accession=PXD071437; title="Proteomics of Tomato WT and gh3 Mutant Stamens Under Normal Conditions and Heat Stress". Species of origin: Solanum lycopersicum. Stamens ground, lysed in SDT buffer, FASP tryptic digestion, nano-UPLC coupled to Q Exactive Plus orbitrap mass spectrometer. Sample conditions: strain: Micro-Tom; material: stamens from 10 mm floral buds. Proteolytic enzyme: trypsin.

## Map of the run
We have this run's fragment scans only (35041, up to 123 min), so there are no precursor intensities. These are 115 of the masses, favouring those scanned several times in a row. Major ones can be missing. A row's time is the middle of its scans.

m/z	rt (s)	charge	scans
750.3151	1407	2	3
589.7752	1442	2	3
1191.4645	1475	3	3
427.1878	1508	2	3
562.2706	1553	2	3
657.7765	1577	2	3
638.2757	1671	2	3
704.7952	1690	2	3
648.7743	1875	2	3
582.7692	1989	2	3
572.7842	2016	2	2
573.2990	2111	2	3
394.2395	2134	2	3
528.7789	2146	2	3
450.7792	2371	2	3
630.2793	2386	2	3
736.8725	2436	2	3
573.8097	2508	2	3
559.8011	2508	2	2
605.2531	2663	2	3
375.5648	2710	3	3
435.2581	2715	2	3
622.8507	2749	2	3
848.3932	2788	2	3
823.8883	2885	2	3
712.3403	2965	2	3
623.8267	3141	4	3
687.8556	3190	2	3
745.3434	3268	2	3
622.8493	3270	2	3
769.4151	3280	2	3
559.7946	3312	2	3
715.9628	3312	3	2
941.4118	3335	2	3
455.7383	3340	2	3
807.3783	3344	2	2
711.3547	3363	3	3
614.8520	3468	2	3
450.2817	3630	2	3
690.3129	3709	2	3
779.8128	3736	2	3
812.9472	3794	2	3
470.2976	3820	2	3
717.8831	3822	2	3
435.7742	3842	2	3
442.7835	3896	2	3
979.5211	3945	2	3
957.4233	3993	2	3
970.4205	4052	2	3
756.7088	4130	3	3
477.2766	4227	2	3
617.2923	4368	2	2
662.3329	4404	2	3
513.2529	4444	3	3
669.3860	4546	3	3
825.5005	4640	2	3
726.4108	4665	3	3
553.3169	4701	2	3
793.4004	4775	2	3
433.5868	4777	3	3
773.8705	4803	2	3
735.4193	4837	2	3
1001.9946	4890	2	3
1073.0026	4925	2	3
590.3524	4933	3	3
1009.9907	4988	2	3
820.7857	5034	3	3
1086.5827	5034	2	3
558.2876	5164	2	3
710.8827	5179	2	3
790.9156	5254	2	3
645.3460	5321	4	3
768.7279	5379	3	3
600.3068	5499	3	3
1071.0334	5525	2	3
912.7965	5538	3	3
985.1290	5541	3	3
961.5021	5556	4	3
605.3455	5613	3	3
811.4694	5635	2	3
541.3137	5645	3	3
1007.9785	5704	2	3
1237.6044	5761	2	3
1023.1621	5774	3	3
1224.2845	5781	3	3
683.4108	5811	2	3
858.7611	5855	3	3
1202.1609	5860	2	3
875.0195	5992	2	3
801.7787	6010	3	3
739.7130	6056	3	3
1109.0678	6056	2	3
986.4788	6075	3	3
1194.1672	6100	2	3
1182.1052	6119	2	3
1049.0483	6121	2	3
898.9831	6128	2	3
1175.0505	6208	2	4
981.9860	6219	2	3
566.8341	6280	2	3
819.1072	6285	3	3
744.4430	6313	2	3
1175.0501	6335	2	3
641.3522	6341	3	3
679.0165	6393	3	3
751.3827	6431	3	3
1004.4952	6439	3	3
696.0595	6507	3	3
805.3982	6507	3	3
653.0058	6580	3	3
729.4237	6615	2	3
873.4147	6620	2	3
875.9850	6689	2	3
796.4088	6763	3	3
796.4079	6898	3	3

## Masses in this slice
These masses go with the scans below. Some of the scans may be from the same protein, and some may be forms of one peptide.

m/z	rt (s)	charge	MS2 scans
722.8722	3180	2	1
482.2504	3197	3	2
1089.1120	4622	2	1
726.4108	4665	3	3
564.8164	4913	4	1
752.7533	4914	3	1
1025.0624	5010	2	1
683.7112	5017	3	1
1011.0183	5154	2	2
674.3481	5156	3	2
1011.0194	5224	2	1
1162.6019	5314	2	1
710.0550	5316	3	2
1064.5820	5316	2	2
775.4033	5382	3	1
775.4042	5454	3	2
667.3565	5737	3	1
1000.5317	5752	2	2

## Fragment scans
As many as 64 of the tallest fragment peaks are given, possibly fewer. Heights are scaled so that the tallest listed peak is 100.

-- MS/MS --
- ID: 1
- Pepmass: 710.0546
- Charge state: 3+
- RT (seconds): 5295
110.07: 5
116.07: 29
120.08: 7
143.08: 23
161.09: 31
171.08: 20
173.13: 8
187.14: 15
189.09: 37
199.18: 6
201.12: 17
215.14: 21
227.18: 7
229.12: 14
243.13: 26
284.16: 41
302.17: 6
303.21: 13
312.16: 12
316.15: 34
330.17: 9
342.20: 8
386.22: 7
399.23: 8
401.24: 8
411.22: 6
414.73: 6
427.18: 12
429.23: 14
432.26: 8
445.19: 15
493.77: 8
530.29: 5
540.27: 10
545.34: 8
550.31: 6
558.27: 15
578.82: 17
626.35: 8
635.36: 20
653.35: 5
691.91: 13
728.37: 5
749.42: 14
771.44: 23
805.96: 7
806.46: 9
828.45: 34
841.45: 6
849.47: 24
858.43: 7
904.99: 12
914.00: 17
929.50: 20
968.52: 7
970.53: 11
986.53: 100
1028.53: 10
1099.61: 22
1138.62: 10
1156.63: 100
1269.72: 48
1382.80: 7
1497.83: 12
Interpretation: STLESLDILGLGTGPEIERK
Certainty: 99%
Interpreted peaks: 161.09: a2 | 171.08: b2-H2O | 173.13: int(SL-CO) | 187.14: int(TL-CO) | 189.09: b2 | 199.18: int(IL-CO) | 201.12: int(SL) | 215.14: int(TL) | 227.18: int(IL) | 229.12: int(LD) | 243.13: int(LE) | 284.16: b3-H2O | 302.17: b3 | 303.21: y2 | 312.16: int(LES-H2O) | 316.15: int(SLD) | 330.17: int(LES) | 342.20: int(LDI) | 386.22: y6++ | 414.73: y7++ | 429.23: int(SLDI) | 432.26: y3 | 445.19: int(ESLD) | 493.77: y9++ | 545.34: y4 | 550.31: y10++ | 578.82: y11++ | 626.35: y12-H2O++ | 635.36: y12++ | 691.91: y13++ | 749.42: y14++ | 771.44: y6 | 805.96: y15++ | 806.46: y15++ iso1 | 828.45: y7 | 849.47: y16++ | 904.99: y17-H2O++ | 914.00: y17++ | 929.50: y8 | 968.52: y9-H2O | 970.53: y18++ | 986.53: y9 | 1099.61: y10 | 1138.62: y11-H2O | 1156.63: y11 | 1269.72: y12 | 1382.80: y13 | 1497.83: y14

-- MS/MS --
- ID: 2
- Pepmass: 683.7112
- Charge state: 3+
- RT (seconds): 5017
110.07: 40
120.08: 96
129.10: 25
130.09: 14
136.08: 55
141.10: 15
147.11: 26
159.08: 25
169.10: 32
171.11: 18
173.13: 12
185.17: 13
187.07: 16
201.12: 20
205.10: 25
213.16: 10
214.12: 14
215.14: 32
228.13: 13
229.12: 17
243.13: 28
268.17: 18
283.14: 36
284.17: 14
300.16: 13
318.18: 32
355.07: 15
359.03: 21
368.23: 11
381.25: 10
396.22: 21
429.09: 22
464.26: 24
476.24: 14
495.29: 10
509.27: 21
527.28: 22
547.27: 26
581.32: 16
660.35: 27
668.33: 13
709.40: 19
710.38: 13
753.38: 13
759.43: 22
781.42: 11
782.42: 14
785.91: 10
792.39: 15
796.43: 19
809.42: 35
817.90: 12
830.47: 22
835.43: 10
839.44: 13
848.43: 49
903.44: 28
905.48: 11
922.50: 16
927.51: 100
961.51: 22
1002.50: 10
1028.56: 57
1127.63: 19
Interpretation: ELVNAPANIVTPAVLAEEAK
Certainty: 99%
Interpreted peaks: 129.10: y1-H2O | 130.09: y1-NH3 | 147.11: y1 | 201.12: y2-NH3 | 215.14: a2 | 243.13: b2 | 268.17: int(PAV) | 283.14: int(NAP) | 381.25: int(PAVL) | 396.22: int(PANI) | 464.26: y9++ | 476.24: y4 | 495.29: int(PANIV) | 509.27: b5-H2O | 527.28: b5 | 547.27: y5 | 660.35: y6 | 759.43: y7 | 781.42: a8 | 792.39: b8-NH3 | 809.42: b8 | 830.47: y8 | 922.50: b9 | 927.51: y9 | 1028.56: y10 | 1127.63: y11

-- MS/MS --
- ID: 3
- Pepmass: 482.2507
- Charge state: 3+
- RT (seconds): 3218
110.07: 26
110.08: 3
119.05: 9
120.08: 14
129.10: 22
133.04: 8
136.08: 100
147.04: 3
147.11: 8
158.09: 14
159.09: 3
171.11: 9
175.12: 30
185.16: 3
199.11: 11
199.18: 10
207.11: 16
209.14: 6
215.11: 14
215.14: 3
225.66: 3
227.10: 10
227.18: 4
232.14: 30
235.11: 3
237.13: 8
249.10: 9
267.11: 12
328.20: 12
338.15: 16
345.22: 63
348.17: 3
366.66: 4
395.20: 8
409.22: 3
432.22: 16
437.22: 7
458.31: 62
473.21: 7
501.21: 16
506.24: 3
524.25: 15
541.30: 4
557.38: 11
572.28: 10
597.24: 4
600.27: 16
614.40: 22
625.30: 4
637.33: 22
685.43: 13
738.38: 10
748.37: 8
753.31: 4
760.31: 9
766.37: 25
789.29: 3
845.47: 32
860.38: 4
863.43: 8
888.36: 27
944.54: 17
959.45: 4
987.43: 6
Interpretation: YAEHVC(+57.02)AGVILGR
Certainty: 99%
Interpreted peaks: 110.07: immonium H | 133.04: immonium C(cam) | 136.08: immonium Y | 158.09: y1-NH3 | 171.11: int(LG) | 175.12: y1 | 199.18: int(IL-CO) | 207.11: a2 | 209.14: int(HV-CO) | 215.11: y2-NH3 | 227.18: int(IL) | 232.14: y2 | 235.11: b2 | 237.13: int(HV) | 249.10: int(EH-H2O) | 267.11: int(EH) | 328.20: y3-NH3 | 338.15: int(AEH) | 345.22: y3 | 437.22: int(AEHV) | 458.31: y4 | 473.21: a4 | 501.21: b4 | 541.30: y10++ | 557.38: y5 | 572.28: a5 | 600.27: b5 | 614.40: y6 | 685.43: y7 | 760.31: b6 | 845.47: y8 | 860.38: a8 | 888.36: b8 | 944.54: y9 | 987.43: b9

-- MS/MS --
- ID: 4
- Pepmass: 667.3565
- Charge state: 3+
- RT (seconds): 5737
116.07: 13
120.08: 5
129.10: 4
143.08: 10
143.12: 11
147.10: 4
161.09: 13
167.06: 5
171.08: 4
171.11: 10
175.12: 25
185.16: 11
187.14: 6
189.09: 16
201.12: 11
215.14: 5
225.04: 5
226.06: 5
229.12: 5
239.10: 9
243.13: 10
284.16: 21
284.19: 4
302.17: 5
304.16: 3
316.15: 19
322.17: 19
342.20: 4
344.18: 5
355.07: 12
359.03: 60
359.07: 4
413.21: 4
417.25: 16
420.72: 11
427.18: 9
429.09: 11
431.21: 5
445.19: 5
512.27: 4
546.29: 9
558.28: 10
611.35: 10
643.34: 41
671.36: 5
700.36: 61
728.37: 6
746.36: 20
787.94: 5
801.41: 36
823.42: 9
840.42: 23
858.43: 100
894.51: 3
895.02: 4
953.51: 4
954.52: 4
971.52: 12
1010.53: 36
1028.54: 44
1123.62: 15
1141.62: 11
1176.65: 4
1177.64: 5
Against scan 1, this peptide measures about 128.09 Da lighter. Shared peaks include that scan's b2 and b3. Shifted by that mass, divided by the ion's charge: scan 1's y2 to 175.12 (y1 here), y3 to 304.16 (y2 here), y4 to 417.25 (y3 here), y6 to 643.34 (y5 here), y6++ to 322.17 (y5++ here).
Interpretation: STLESLDILGLGTGPEIER
Certainty: 99%
Interpreted peaks: 143.12: int(LG-CO) | 161.09: a2 | 171.08: b2-H2O | 171.11: int(LG) | 175.12: y1 | 187.14: int(TL-CO) | 189.09: b2 | 201.12: int(SL) | 215.14: int(TL) | 229.12: int(LD) | 243.13: int(LE) | 284.16: b3-H2O | 302.17: b3 | 304.16: y2 | 316.15: int(SLD) | 322.17: y5++ | 342.20: int(LDI) | 344.18: int(TLE) | 413.21: b4-H2O | 417.25: y3 | 420.72: y8-H2O++ | 431.21: b4 | 445.19: int(ESLD) | 546.29: y4 | 643.34: y5 | 700.36: y6 | 746.36: b7 | 801.41: y7 | 840.42: y8-H2O | 858.43: y8 | 953.51: y9-H2O | 954.52: b9-H2O | 971.52: y9 | 1010.53: y10-H2O | 1028.54: y10 | 1123.62: y11-H2O | 1141.62: y11

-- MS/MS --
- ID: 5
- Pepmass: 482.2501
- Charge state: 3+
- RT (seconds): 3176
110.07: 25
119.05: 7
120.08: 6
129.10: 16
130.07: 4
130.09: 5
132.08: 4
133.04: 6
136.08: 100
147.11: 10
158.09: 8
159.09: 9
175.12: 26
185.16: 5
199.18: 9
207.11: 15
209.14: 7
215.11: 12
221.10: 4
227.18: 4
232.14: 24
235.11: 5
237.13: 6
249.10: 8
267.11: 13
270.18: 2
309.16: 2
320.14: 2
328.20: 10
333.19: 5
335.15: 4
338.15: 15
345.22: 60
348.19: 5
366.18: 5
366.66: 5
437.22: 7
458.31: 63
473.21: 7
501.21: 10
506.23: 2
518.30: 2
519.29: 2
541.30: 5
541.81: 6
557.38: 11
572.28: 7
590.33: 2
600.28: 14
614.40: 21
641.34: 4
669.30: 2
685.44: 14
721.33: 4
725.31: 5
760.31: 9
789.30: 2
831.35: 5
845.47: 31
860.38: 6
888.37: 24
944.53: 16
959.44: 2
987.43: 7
The same precursor as scan 3. The peaks in common include that scan's y3, y4, y5, y6, y7, y8, y9 and y10++.
Interpretation: YAEHVC(+57.02)AGVILGR
Certainty: 99%
Interpreted peaks: 110.07: immonium H | 133.04: immonium C(cam) | 136.08: immonium Y | 158.09: y1-NH3 | 175.12: y1 | 199.18: int(IL-CO) | 207.11: a2 | 209.14: int(HV-CO) | 215.11: y2-NH3 | 227.18: int(IL) | 232.14: y2 | 235.11: b2 | 237.13: int(HV) | 249.10: int(EH-H2O) | 267.11: int(EH) | 270.18: int(GVI) | 320.14: int(AEH-H2O) | 328.20: y3-NH3 | 338.15: int(AEH) | 345.22: y3 | 366.18: int(EHV) | 437.22: int(AEHV) | 458.31: y4 | 473.21: a4 | 501.21: b4 | 541.30: y10++ | 541.81: y10++ iso1 | 557.38: y5 | 572.28: a5 | 600.28: b5 | 614.40: y6 | 641.34: y12++ | 685.44: y7 | 760.31: b6 | 831.35: b7 | 845.47: y8 | 860.38: a8 | 888.37: b8 | 944.53: y9 | 959.44: a9 | 987.43: b9

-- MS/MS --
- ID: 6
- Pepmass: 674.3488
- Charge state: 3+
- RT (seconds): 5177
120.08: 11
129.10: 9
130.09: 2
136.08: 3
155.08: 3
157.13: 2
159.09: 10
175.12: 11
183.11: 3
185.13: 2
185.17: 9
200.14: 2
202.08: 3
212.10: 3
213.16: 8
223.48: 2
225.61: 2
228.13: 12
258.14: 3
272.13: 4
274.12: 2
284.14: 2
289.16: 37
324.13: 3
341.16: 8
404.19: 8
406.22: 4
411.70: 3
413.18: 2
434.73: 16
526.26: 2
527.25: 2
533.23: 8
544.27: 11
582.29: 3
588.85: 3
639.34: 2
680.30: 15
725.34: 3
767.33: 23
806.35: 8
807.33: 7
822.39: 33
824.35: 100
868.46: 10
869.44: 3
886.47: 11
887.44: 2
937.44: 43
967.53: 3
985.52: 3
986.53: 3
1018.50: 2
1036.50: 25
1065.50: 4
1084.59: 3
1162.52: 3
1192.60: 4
Interpretation: INSASAIATGVVLGSFEDNR
Certainty: 99%
Interpreted peaks: 120.08: immonium F | 157.13: int(AI-CO) | 175.12: y1 | 185.13: int(AI) | 185.17: int(VL-CO) | 200.14: a2 | 202.08: int(NS) | 213.16: int(VL) | 228.13: b2 | 258.14: int(TGV) | 272.13: y2-NH3 | 289.16: y2 | 404.19: y3 | 526.26: b6-H2O | 527.25: b6-NH3 | 533.23: y4 | 544.27: b6 | 639.34: b7-H2O | 680.30: y5 | 767.33: y6 | 806.35: y7-H2O | 807.33: y7-NH3 | 824.35: y7 | 868.46: b10-H2O | 869.44: b10-NH3 | 886.47: b10 | 937.44: y8 | 967.53: b11-H2O | 985.52: b11 | 986.53: b11 iso1 | 1018.50: y9-H2O | 1036.50: y9 | 1084.59: b12 | 1192.60: y11

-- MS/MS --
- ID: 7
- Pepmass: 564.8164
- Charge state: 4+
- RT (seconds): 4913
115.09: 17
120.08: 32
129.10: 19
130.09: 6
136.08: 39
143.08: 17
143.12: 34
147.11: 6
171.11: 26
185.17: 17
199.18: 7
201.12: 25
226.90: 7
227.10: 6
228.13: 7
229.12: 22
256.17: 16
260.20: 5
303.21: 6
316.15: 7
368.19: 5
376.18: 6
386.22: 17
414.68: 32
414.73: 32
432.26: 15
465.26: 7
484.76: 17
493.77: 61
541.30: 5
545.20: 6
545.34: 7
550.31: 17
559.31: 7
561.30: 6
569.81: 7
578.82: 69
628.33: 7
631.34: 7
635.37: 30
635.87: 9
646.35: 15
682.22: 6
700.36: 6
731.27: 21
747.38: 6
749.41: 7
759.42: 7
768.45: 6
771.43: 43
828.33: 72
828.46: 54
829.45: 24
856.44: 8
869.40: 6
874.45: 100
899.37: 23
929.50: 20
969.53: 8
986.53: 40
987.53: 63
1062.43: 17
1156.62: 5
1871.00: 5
Relative to scan 1, the neutral mass is about 128.09 Da heavier. The peaks in common include that scan's y7++, y8, y9, y9++, y10++, y11, y11++ and y14++.
Interpretation: KSTLESLDILGLGTGPEIERK
Certainty: 99%
Interpreted peaks: 129.10: y1-H2O | 130.09: y1-NH3 | 143.12: int(LG-CO) | 147.11: y1 | 171.11: int(LG) | 201.12: int(SL) | 227.10: int(PE) | 228.13: int(GLG) | 229.12: int(LD) | 303.21: y2 | 316.15: int(SLD) | 386.22: y6++ | 414.73: y7++ | 432.26: y3 | 465.26: y8++ | 484.76: y9-H2O++ | 493.77: y9++ | 541.30: b5-H2O | 545.34: y4 | 550.31: y10++ | 559.31: b5 | 569.81: y11-H2O++ | 578.82: y11++ | 628.33: b6-H2O | 635.87: b12++ | 646.35: b6 | 749.41: y14++ | 759.42: b7 | 771.43: y6 | 828.46: y7 | 856.44: b8-H2O | 874.45: b8 | 929.50: y8 | 969.53: b9-H2O | 986.53: y9 | 987.53: b9 | 1156.62: y11

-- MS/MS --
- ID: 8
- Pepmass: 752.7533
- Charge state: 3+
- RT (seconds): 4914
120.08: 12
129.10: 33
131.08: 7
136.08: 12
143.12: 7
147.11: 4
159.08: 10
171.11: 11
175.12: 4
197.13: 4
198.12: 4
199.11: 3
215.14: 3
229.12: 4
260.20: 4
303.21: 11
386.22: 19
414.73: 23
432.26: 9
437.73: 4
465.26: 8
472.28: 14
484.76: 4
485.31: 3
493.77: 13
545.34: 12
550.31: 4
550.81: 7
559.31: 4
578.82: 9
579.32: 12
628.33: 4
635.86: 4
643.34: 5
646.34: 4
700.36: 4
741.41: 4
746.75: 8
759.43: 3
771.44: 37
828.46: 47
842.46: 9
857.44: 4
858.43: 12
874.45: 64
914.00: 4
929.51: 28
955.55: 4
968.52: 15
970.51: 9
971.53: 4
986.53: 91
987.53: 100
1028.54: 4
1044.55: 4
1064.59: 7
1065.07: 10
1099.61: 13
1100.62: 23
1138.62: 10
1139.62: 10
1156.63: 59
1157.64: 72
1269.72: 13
The same neutral mass as scan 7, at another charge and at about the same time. Shared peaks include scan 7's y7++, y8, y8++, y9, y9++, y10++, y11 and y11++.
Interpretation: KSTLESLDILGLGTGPEIERK
Certainty: 99%
Interpreted peaks: 129.10: y1-H2O | 131.08: int(GT-CO) | 143.12: int(LG-CO) | 147.11: y1 | 159.08: int(GT) | 171.11: int(LG) | 197.13: int(TL-H2O) | 198.12: b2-H2O | 199.11: b2-NH3 | 215.14: int(TL) | 229.12: int(LD) | 303.21: y2 | 386.22: y6++ | 414.73: y7++ | 432.26: y3 | 437.73: b8++ | 465.26: y8++ | 484.76: y9-H2O++ | 493.77: y9++ | 545.34: y4 | 550.31: y10++ | 550.81: b10++ | 559.31: b5 | 578.82: y11++ | 579.32: b11++ | 628.33: b6-H2O | 635.86: b12++ | 646.34: b6 | 741.41: b7-H2O | 746.75: precursor-H2O+++ | 759.43: b7 | 771.44: y6 | 828.46: y7 | 874.45: b8 | 914.00: y17++ | 929.51: y8 | 968.52: y9-H2O | 970.51: b9-NH3 | 986.53: y9 | 987.53: b9 | 1064.59: y20++ | 1099.61: y10 | 1100.62: b10 | 1138.62: y11-H2O | 1139.62: y11-H2O iso1 | 1156.63: y11 | 1157.64: b11 | 1269.72: y12

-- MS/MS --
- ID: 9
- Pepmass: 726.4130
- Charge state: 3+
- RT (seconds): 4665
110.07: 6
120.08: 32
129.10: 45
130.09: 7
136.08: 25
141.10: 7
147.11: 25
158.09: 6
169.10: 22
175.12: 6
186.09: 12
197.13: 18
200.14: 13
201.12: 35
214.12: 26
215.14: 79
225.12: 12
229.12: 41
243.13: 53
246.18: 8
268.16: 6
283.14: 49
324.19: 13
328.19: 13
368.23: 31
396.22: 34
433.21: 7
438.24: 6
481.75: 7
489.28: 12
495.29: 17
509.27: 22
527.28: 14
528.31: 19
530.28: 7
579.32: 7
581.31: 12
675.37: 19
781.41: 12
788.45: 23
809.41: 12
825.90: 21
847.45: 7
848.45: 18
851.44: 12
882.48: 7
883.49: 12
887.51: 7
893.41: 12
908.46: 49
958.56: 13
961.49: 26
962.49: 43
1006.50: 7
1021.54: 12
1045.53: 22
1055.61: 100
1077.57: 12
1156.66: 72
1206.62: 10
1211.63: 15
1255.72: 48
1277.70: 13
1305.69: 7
Compared with scan 2, the neutral mass is about 128.11 Da heavier. Shared peaks include scan 2's b2, b5, b8 and y1. Shifted by that mass, divided by the ion's charge: scan 2's y5 to 675.37 (y6 here), y6 to 788.45 (y7 here), y8 to 958.56 (y9 here), y9 to 1055.61 (y10 here), y9++ to 528.31 (y10++ here).
Interpretation: ELVNAPANIVTPAVLAEEAKK
Certainty: 95%
Interpreted peaks: 129.10: y1-H2O | 130.09: y1-NH3 | 147.11: y1 | 215.14: a2 | 225.12: b2-H2O | 243.13: b2 | 268.16: int(PAV) | 283.14: int(NAP) | 324.19: b3-H2O | 396.22: int(PANI) | 438.24: b4-H2O | 495.29: int(PANIV) | 509.27: b5-H2O | 527.28: b5 | 528.31: y10++ | 675.37: y6 | 788.45: y7 | 809.41: b8 | 958.56: y9 | 1055.61: y10 | 1156.66: y11 | 1255.72: y12

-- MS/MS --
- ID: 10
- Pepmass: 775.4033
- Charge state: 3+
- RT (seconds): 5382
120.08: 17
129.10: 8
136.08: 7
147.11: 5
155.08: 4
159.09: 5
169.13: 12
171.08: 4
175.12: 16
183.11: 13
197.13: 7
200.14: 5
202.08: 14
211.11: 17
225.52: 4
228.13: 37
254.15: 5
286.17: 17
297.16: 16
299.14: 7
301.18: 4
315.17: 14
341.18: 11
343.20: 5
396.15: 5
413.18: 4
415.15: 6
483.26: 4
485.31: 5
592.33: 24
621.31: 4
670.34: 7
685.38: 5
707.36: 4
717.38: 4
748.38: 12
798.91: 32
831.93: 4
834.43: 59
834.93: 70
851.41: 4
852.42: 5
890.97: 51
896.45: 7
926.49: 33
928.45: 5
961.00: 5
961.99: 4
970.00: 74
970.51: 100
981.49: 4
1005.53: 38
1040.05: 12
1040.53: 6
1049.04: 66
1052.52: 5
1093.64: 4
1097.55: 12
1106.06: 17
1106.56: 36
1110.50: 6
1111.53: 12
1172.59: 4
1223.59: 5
Against scan 6, this peptide measures about 303.16 Da heavier. Shared peaks include scan 6's b2 and y1. Shifted by that mass: that scan's y2 to 592.33 (y4 here), y3 to 707.36 (y5 here).
Interpretation: INSASAIATGVVLGSFEDNRFR
Certainty: 99%
Interpreted peaks: 120.08: immonium F | 175.12: y1 | 200.14: a2 | 202.08: int(NS) | 211.11: b2-NH3 | 228.13: b2 | 286.17: int(IAT) | 297.16: b3-H2O | 315.17: b3 | 343.20: int(ASAI) | 592.33: y4 | 670.34: y11++ | 707.36: y5 | 748.38: y13++ | 798.91: y14++ | 834.43: y15++ | 834.93: y15++ iso1 | 890.97: y16++ | 926.49: y17++ | 961.00: y18-H2O++ | 970.00: y18++ | 970.51: y18++ iso1 | 1040.53: y20-NH3++ | 1049.04: y20++ | 1097.55: y21-NH3++ | 1106.06: y21++ | 1106.56: y21++ iso1 | 1110.50: y9-NH3

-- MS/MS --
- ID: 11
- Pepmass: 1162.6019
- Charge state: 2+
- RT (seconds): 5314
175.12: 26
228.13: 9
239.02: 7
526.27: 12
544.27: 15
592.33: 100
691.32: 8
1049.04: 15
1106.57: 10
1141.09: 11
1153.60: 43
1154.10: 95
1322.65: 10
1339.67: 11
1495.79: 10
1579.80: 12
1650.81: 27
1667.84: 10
Same neutral mass as scan 10, at another charge. Shared peaks include that scan's b2, y1, y4 and y20++.
Interpretation: INSASAIATGVVLGSFEDNRFR
Certainty: 90%
Interpreted peaks: 175.12: y1 | 228.13: b2 | 526.27: b6-H2O | 544.27: b6 | 592.33: y4 | 1049.04: y20++ | 1153.60: precursor-H2O++ | 1154.10: precursor-NH3++ | 1322.65: y11-NH3 | 1339.67: y11 | 1495.79: y13 | 1579.80: y14-NH3 | 1650.81: y15-NH3 | 1667.84: y15

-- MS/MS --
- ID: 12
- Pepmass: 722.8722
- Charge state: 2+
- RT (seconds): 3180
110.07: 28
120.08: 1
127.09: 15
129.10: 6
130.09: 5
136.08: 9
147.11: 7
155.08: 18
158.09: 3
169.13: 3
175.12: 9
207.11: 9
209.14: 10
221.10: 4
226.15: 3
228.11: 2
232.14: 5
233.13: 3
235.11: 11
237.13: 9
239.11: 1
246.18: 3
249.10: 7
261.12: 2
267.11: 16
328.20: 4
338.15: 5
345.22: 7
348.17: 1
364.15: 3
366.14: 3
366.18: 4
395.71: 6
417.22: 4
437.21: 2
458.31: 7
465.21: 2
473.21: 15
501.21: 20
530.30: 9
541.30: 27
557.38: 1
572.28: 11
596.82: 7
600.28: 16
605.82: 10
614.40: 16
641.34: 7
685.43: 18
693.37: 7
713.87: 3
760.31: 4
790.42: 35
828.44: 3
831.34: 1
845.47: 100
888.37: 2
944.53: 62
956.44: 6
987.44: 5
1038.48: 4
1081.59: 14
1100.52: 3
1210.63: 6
Same neutral mass as scan 3, at another charge. Recurring here: scan 3's y3, y4, y5, y6, y7, y8, y9 and y10++.
Interpretation: YAEHVC(+57.02)AGVILGR
Certainty: 99%
Interpreted peaks: 110.07: immonium H | 136.08: immonium Y | 158.09: y1-NH3 | 175.12: y1 | 207.11: a2 | 209.14: int(HV-CO) | 232.14: y2 | 235.11: b2 | 237.13: int(HV) | 239.11: int(EH-CO) | 249.10: int(EH-H2O) | 267.11: int(EH) | 328.20: y3-NH3 | 338.15: int(AEH) | 345.22: y3 | 348.17: int(EHV-H2O) | 364.15: b3 | 366.18: int(EHV) | 437.21: int(AEHV) | 458.31: y4 | 473.21: a4 | 501.21: b4 | 541.30: y10++ | 557.38: y5 | 572.28: a5 | 596.82: y11-H2O++ | 600.28: b5 | 605.82: y11++ | 614.40: y6 | 641.34: y12++ | 685.43: y7 | 713.87: precursor-H2O++ | 760.31: b6 | 828.44: y8-NH3 | 831.34: b7 | 845.47: y8 | 888.37: b8 | 944.53: y9 | 987.44: b9 | 1081.59: y10 | 1100.52: b10 | 1210.63: y11

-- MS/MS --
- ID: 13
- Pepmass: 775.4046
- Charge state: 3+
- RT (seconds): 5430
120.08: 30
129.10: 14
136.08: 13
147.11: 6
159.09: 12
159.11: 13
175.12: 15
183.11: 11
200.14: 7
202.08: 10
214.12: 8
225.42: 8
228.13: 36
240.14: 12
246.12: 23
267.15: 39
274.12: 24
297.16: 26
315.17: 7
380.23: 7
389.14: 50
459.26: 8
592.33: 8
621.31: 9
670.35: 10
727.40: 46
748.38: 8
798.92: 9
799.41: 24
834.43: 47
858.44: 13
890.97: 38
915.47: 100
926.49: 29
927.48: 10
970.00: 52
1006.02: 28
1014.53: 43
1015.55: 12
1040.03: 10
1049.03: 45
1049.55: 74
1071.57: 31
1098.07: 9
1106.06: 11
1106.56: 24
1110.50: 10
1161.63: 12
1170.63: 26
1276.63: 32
The same neutral mass as scan 11, at another charge, but 2 min later. The peaks in common include scan 11's b2, y1, y4 and y20++.
Interpretation: INSASAIATGVVLGSFEDNRFR
Certainty: 99%
Interpreted peaks: 120.08: immonium F | 175.12: y1 | 200.14: a2 | 228.13: b2 | 297.16: b3-H2O | 315.17: b3 | 592.33: y4 | 670.35: y11++ | 748.38: y13++ | 798.92: y14++ | 834.43: y15++ | 890.97: y16++ | 926.49: y17++ | 970.00: y18++ | 1040.03: y20-H2O++ | 1049.03: y20++ | 1106.06: y21++ | 1106.56: y21++ iso1 | 1110.50: y9-NH3

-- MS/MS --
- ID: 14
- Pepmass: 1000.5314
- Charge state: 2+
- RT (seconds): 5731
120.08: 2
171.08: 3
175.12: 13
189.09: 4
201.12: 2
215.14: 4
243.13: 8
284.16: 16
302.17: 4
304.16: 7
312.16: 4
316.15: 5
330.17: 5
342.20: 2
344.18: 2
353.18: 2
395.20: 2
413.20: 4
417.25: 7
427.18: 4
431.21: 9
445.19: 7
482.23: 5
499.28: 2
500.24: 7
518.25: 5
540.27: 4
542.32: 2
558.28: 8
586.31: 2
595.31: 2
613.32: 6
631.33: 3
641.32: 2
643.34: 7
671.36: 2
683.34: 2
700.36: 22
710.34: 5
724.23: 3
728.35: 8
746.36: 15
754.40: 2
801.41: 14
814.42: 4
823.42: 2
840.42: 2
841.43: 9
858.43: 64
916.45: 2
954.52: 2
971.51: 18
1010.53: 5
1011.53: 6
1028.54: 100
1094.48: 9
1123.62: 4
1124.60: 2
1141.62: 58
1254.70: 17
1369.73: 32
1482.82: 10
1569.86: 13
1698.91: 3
Same neutral mass as scan 4, at another charge and at about the same time. Shared peaks include that scan's y3, y5, y6, y7, y8, y9, y10 and y11.
Interpretation: STLESLDILGLGTGPEIER
Certainty: 99%
Interpreted peaks: 171.08: b2-H2O | 175.12: y1 | 189.09: b2 | 201.12: int(SL) | 215.14: int(TL) | 243.13: int(LE) | 284.16: b3-H2O | 302.17: b3 | 304.16: y2 | 312.16: int(LES-H2O) | 316.15: int(SLD) | 330.17: int(LES) | 342.20: int(LDI) | 344.18: int(TLE) | 413.20: b4-H2O | 417.25: y3 | 431.21: b4 | 445.19: int(ESLD) | 500.24: b5-H2O | 518.25: b5 | 613.32: b6-H2O | 631.33: b6 | 643.34: y5 | 683.34: y6-NH3 | 700.36: y6 | 728.35: b7-H2O | 746.36: b7 | 801.41: y7 | 840.42: y8-H2O | 841.43: b8-H2O | 858.43: y8 | 954.52: b9-H2O | 971.51: y9 | 1010.53: y10-H2O | 1011.53: b10-H2O | 1028.54: y10 | 1123.62: y11-H2O | 1141.62: y11 | 1254.70: y12 | 1369.73: y13 | 1482.82: y14 | 1569.86: y15 | 1698.91: y16

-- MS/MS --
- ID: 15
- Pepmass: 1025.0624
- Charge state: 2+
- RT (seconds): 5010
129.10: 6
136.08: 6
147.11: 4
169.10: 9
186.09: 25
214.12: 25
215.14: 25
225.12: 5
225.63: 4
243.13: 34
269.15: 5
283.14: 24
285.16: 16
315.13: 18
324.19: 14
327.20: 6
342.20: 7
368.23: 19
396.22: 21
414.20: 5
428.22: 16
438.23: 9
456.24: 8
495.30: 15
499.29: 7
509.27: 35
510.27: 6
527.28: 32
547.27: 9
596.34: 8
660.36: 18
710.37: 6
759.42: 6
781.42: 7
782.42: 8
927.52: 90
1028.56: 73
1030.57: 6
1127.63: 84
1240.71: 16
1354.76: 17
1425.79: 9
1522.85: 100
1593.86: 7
Same neutral mass as scan 2, in a different charge state and at about the same time. The peaks in common include that scan's b5, y1, y5, y6, y7, y9, y10 and y11.
Interpretation: ELVNAPANIVTPAVLAEEAK
Certainty: 99%
Interpreted peaks: 129.10: y1-H2O | 147.11: y1 | 169.10: int(AP) | 186.09: int(NA) | 214.12: int(VN) | 215.14: a2 | 225.12: b2-H2O | 243.13: b2 | 283.14: int(NAP) | 285.16: int(VNA) | 324.19: b3-H2O | 327.20: int(LVN) | 342.20: b3 | 396.22: int(PANI) | 438.23: b4-H2O | 456.24: b4 | 495.30: int(PANIV) | 509.27: b5-H2O | 527.28: b5 | 547.27: y5 | 596.34: int(PANIVT) | 660.36: y6 | 759.42: y7 | 927.52: y9 | 1028.56: y10 | 1127.63: y11 | 1240.71: y12 | 1354.76: y13 | 1425.79: y14 | 1522.85: y15

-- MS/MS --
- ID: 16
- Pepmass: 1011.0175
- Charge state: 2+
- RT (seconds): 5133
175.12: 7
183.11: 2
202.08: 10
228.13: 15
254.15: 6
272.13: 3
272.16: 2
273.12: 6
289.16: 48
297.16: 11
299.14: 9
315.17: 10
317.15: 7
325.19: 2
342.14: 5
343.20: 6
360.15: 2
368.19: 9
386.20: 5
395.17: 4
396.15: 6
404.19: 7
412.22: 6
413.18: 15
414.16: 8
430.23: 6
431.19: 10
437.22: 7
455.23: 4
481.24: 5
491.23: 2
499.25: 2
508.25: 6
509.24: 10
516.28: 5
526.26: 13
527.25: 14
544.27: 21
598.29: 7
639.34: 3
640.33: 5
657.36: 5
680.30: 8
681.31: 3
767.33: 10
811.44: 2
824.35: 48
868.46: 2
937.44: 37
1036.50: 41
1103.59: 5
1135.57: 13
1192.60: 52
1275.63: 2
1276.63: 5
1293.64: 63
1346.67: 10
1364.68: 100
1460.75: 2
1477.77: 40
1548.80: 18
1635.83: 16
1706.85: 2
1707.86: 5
Same neutral mass as scan 6, in a different charge state. Recurring here: that scan's y2, y3, y5, y6, y7, y8, y9 and y11.
Interpretation: INSASAIATGVVLGSFEDNR
Certainty: 99%
Interpreted peaks: 175.12: y1 | 202.08: int(NS) | 228.13: b2 | 254.15: int(SAI-H2O) | 272.13: y2-NH3 | 272.16: int(SAI) | 273.12: int(NSA) | 289.16: y2 | 297.16: b3-H2O | 315.17: b3 | 317.15: int(SASA) | 343.20: int(ASAI) | 360.15: int(NSAS) | 368.19: b4-H2O | 386.20: b4 | 404.19: y3 | 455.23: b5-H2O | 516.28: a6 | 526.26: b6-H2O | 527.25: b6-NH3 | 544.27: b6 | 640.33: b7-NH3 | 657.36: b7 | 680.30: y5 | 767.33: y6 | 811.44: b9-H2O | 824.35: y7 | 868.46: b10-H2O | 937.44: y8 | 1036.50: y9 | 1135.57: y10 | 1192.60: y11 | 1275.63: y12-H2O | 1293.64: y12 | 1346.67: y13-H2O | 1364.68: y13 | 1460.75: y14-NH3 | 1477.77: y14 | 1548.80: y15 | 1635.83: y16

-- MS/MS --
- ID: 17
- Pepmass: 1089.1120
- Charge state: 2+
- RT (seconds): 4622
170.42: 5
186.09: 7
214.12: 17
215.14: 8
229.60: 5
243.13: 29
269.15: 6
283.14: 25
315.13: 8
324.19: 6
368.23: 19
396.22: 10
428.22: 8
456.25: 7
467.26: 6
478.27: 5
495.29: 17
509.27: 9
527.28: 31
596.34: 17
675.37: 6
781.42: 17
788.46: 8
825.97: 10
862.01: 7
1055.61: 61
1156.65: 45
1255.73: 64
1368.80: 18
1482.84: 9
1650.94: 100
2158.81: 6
The same neutral mass as scan 9, in a different charge state. Recurring here: that scan's b2, b5, y6, y7, y10, y11 and y12.
Interpretation: ELVNAPANIVTPAVLAEEAKK
Certainty: 95%
Interpreted peaks: 186.09: int(NA) | 214.12: int(VN) | 215.14: a2 | 243.13: b2 | 283.14: int(NAP) | 324.19: b3-H2O | 396.22: int(PANI) | 456.25: b4 | 495.29: int(PANIV) | 509.27: b5-H2O | 527.28: b5 | 596.34: int(PANIVT) | 675.37: y6 | 788.46: y7 | 825.97: y16++ | 1055.61: y10 | 1156.65: y11 | 1255.73: y12 | 1368.80: y13 | 1482.84: y14 | 1650.94: y16

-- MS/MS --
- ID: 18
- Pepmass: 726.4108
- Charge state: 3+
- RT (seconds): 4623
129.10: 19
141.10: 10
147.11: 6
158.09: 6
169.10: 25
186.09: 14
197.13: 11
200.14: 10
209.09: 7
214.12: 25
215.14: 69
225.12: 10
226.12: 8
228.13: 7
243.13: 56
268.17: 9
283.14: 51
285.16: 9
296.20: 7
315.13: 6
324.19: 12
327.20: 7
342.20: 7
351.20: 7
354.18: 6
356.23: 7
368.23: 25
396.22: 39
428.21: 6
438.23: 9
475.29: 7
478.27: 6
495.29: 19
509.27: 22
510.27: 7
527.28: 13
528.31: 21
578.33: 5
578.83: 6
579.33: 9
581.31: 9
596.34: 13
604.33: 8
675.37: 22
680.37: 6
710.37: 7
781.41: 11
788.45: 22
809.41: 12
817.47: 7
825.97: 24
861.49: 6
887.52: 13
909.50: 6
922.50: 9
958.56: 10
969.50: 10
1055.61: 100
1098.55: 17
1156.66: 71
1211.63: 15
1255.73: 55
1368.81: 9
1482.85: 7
The same neutral mass as scan 17, at another charge and at about the same time. The peaks in common include that scan's y6, y7, y10, y11, y12, y13, y14 and y16++.
Interpretation: ELVNAPANIVTPAVLAEEAKK
Certainty: 98%
Interpreted peaks: 129.10: y1-H2O | 141.10: int(AP-CO) | 147.11: y1 | 158.09: int(NA-CO) | 169.10: int(AP) | 186.09: int(NA) | 200.14: int(AK) | 214.12: int(VN) | 215.14: a2 | 225.12: b2-H2O | 228.13: int(NI) | 243.13: b2 | 268.17: int(PAV) | 283.14: int(NAP) | 285.16: int(VNA) | 324.19: b3-H2O | 327.20: int(LVN) | 342.20: b3 | 354.18: int(NAPA) | 396.22: int(PANI) | 438.23: b4-H2O | 475.29: y4 | 495.29: int(PANIV) | 509.27: b5-H2O | 527.28: b5 | 528.31: y10++ | 578.83: y11++ | 579.33: y11++ iso1 | 596.34: int(PANIVT) | 604.33: y5 | 675.37: y6 | 788.45: y7 | 809.41: b8 | 817.47: y16-NH3++ | 825.97: y16++ | 861.49: y17++ | 887.52: y8 | 909.50: y18-H2O++ | 922.50: b9 | 958.56: y9 | 1055.61: y10 | 1156.66: y11 | 1255.73: y12 | 1368.81: y13 | 1482.85: y14
Probably mixed in: NKLEGDVSFLFGK [z=2] - 351.20: y3 | 356.23: b3 | 969.50: y9 | 1098.55: y10 | 1211.63: y11

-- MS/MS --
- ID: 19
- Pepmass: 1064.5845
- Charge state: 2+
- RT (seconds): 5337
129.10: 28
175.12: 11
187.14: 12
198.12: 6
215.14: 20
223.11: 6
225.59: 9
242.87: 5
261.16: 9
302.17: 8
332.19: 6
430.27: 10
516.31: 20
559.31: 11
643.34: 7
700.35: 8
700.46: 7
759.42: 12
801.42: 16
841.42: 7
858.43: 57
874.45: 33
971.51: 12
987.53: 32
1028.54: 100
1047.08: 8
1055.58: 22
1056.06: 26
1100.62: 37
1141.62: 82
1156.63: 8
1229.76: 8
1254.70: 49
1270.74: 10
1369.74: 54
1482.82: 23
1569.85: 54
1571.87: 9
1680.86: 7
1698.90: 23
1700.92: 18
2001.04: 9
Relative to scan 7, the neutral mass is about 128.08 Da lighter. Shared peaks include scan 7's b5, b7, b8 and b9. Shifted by that mass: scan 7's y6 to 643.34 (y5 here), y8 to 801.42 (y7 here), y9 to 858.43 (y8 here), y11 to 1028.54 (y10 here).
Interpretation: KSTLESLDILGLGTGPEIER
Certainty: 90%
Interpreted peaks: 175.12: y1 | 187.14: int(TL-CO) | 198.12: b2-H2O | 215.14: int(TL) | 302.17: int(STL) | 430.27: b4 | 559.31: b5 | 643.34: y5 | 759.42: b7 | 801.42: y7 | 858.43: y8 | 874.45: b8 | 971.51: y9 | 987.53: b9 | 1028.54: y10 | 1055.58: precursor-H2O++ | 1056.06: precursor-NH3++ | 1100.62: b10 | 1141.62: y11 | 1254.70: y12 | 1270.74: b12 | 1369.74: y13 | 1482.82: y14 | 1569.85: y15 | 1680.86: y16-H2O | 1698.90: y16

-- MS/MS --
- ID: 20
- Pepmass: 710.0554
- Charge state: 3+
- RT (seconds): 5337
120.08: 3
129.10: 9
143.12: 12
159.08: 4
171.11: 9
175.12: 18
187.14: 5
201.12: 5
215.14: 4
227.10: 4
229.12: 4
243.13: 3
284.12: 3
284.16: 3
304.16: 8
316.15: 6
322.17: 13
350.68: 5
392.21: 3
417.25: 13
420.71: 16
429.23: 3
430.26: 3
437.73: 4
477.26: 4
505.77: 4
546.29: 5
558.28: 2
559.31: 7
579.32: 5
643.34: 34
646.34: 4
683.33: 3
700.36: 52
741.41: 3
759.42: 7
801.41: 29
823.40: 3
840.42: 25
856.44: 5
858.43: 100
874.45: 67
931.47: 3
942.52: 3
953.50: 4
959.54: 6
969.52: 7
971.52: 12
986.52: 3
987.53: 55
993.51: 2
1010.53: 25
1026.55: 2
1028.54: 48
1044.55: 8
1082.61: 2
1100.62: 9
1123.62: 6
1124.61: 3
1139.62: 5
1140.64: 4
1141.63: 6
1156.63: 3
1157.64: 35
Same neutral mass as scan 19, in a different charge state and at about the same time. Shared peaks include that scan's b10, y1, y5, y7, y8, y9, y10 and y11.
Interpretation: KSTLESLDILGLGTGPEIER
Certainty: 99%
Interpreted peaks: 143.12: int(LG-CO) | 159.08: int(GT) | 171.11: int(LG) | 175.12: y1 | 187.14: int(TL-CO) | 201.12: int(SL) | 215.14: int(TL) | 227.10: int(PE) | 229.12: int(LD) | 243.13: int(LE) | 284.12: int(GPE) | 304.16: y2 | 316.15: int(SLD) | 322.17: y5++ | 350.68: y6++ | 392.21: y7-H2O++ | 417.25: y3 | 420.71: y8-H2O++ | 429.23: int(SLDI) | 430.26: b4 | 437.73: b8++ | 477.26: y9-H2O++ | 505.77: y10-H2O++ | 546.29: y4 | 559.31: b5 | 579.32: b11++ | 643.34: y5 | 646.34: b6 | 683.33: y6-NH3 | 700.36: y6 | 741.41: b7-H2O | 759.42: b7 | 801.41: y7 | 840.42: y8-H2O | 858.43: y8 | 874.45: b8 | 953.50: y9-H2O | 959.54: a9 | 969.52: b9-H2O | 971.52: y9 | 987.53: b9 | 1010.53: y10-H2O | 1028.54: y10 | 1082.61: b10-H2O | 1100.62: b10 | 1123.62: y11-H2O | 1139.62: b11-H2O | 1141.63: y11 | 1157.64: b11

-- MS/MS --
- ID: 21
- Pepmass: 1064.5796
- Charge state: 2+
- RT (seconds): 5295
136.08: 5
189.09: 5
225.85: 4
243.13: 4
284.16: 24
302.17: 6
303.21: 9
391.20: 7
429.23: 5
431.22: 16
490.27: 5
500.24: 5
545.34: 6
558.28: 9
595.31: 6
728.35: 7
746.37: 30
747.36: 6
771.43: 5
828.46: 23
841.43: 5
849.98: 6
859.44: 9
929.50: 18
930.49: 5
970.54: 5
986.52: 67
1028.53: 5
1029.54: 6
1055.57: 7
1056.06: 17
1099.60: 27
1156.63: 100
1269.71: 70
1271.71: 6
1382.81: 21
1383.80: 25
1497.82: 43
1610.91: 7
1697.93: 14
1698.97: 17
The same neutral mass as scan 1, in a different charge state and at about the same time. The peaks in common include scan 1's y8, y9, y10, y11, y12, y13, y14 and y18++.
Interpretation: STLESLDILGLGTGPEIERK
Certainty: 99%
Interpreted peaks: 189.09: b2 | 243.13: int(LE) | 284.16: b3-H2O | 302.17: b3 | 303.21: y2 | 429.23: int(SLDI) | 431.22: b4 | 500.24: b5-H2O | 545.34: y4 | 728.35: b7-H2O | 746.37: b7 | 771.43: y6 | 828.46: y7 | 841.43: b8-H2O | 859.44: b8 | 929.50: y8 | 970.54: y18++ | 986.52: y9 | 1029.54: b10 | 1055.57: precursor-H2O++ | 1056.06: precursor-NH3++ | 1099.60: y10 | 1156.63: y11 | 1269.71: y12 | 1382.81: y13 | 1497.82: y14 | 1610.91: y15 | 1697.93: y16

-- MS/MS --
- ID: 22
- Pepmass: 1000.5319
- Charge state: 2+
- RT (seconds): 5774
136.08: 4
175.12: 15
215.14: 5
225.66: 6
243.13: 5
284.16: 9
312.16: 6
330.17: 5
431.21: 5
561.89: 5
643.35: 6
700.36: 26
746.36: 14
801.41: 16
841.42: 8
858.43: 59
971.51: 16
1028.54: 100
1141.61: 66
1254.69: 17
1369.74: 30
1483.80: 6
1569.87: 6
Same precursor as scan 14. Recurring here: scan 14's y7, y8, y9, y10, y11, y12, y13 and y15.
Interpretation: STLESLDILGLGTGPEIER
Certainty: 99%
Interpreted peaks: 175.12: y1 | 215.14: int(TL) | 243.13: int(LE) | 284.16: b3-H2O | 312.16: int(LES-H2O) | 330.17: int(LES) | 431.21: b4 | 643.35: y5 | 700.36: y6 | 746.36: b7 | 801.41: y7 | 841.42: b8-H2O | 858.43: y8 | 971.51: y9 | 1028.54: y10 | 1141.61: y11 | 1254.69: y12 | 1369.74: y13 | 1569.87: y15

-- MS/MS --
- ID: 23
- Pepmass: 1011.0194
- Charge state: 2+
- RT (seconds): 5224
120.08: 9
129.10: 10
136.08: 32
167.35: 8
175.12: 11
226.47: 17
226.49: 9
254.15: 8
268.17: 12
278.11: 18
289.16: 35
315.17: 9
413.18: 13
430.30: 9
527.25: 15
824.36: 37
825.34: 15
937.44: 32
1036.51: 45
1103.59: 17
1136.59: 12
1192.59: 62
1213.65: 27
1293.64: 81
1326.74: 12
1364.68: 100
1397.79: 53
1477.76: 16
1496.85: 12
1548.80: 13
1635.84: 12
Same neutral mass as scan 6, at another charge. The peaks in common include scan 6's y1, y2, y7, y8, y9 and y11.
Interpretation: INSASAIATGVVLGSFEDNR
Certainty: 99%
Interpreted peaks: 120.08: immonium F | 175.12: y1 | 289.16: y2 | 315.17: b3 | 527.25: b6-NH3 | 824.36: y7 | 937.44: y8 | 1036.51: y9 | 1192.59: y11 | 1293.64: y12 | 1364.68: y13 | 1477.76: y14 | 1548.80: y15 | 1635.84: y16

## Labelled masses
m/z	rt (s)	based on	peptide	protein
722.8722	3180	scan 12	YAEHVC(+57.02)AGVILGR	LAPA1 (or a close relative)
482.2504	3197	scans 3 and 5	YAEHVC(+57.02)AGVILGR	LAPA1 (or a close relative)
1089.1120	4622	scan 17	ELVNAPANIVTPAVLAEEAKK	LAPA1 (or a close relative)
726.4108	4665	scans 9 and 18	ELVNAPANIVTPAVLAEEAKK	LAPA1 (or a close relative)
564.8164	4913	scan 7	KSTLESLDILGLGTGPEIERK	LAPA1 (or a close relative)
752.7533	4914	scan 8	KSTLESLDILGLGTGPEIERK	LAPA1 (or a close relative)
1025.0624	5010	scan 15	ELVNAPANIVTPAVLAEEAK	LAPA1 (or a close relative)
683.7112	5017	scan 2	ELVNAPANIVTPAVLAEEAK	LAPA1 (or a close relative)
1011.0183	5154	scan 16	INSASAIATGVVLGSFEDNR	LAPA1 (or a close relative)
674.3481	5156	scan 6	INSASAIATGVVLGSFEDNR	LAPA1 (or a close relative)
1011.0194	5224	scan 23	INSASAIATGVVLGSFEDNR	LAPA1 (or a close relative)
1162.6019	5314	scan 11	INSASAIATGVVLGSFEDNRFR	LAPA1 (or a close relative)
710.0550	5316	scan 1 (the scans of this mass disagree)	STLESLDILGLGTGPEIERK	LAPA1 (or a close relative)
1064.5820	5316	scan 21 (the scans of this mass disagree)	STLESLDILGLGTGPEIERK	LAPA1 (or a close relative)
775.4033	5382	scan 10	INSASAIATGVVLGSFEDNRFR	LAPA1 (or a close relative)
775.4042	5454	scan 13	INSASAIATGVVLGSFEDNRFR	LAPA1 (or a close relative)
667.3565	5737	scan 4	STLESLDILGLGTGPEIER	LAPA1 (or a close relative)
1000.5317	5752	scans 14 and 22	STLESLDILGLGTGPEIER	LAPA1 (or a close relative)

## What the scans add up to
- Scans 1, 2, 3, 4, 5, 6, 7, 8, 9, 10, 11, 12, 13, 14, 15, 16, 17, 18, 19, 20, 21, 22 and 23: 9 peptides of Leucine aminopeptidase A1, chloroplastic (LAPA1, Q10712). These scans cover residues 198-219, 224-244 and 247-280 of its 571 residues. Each could also come from a close relative.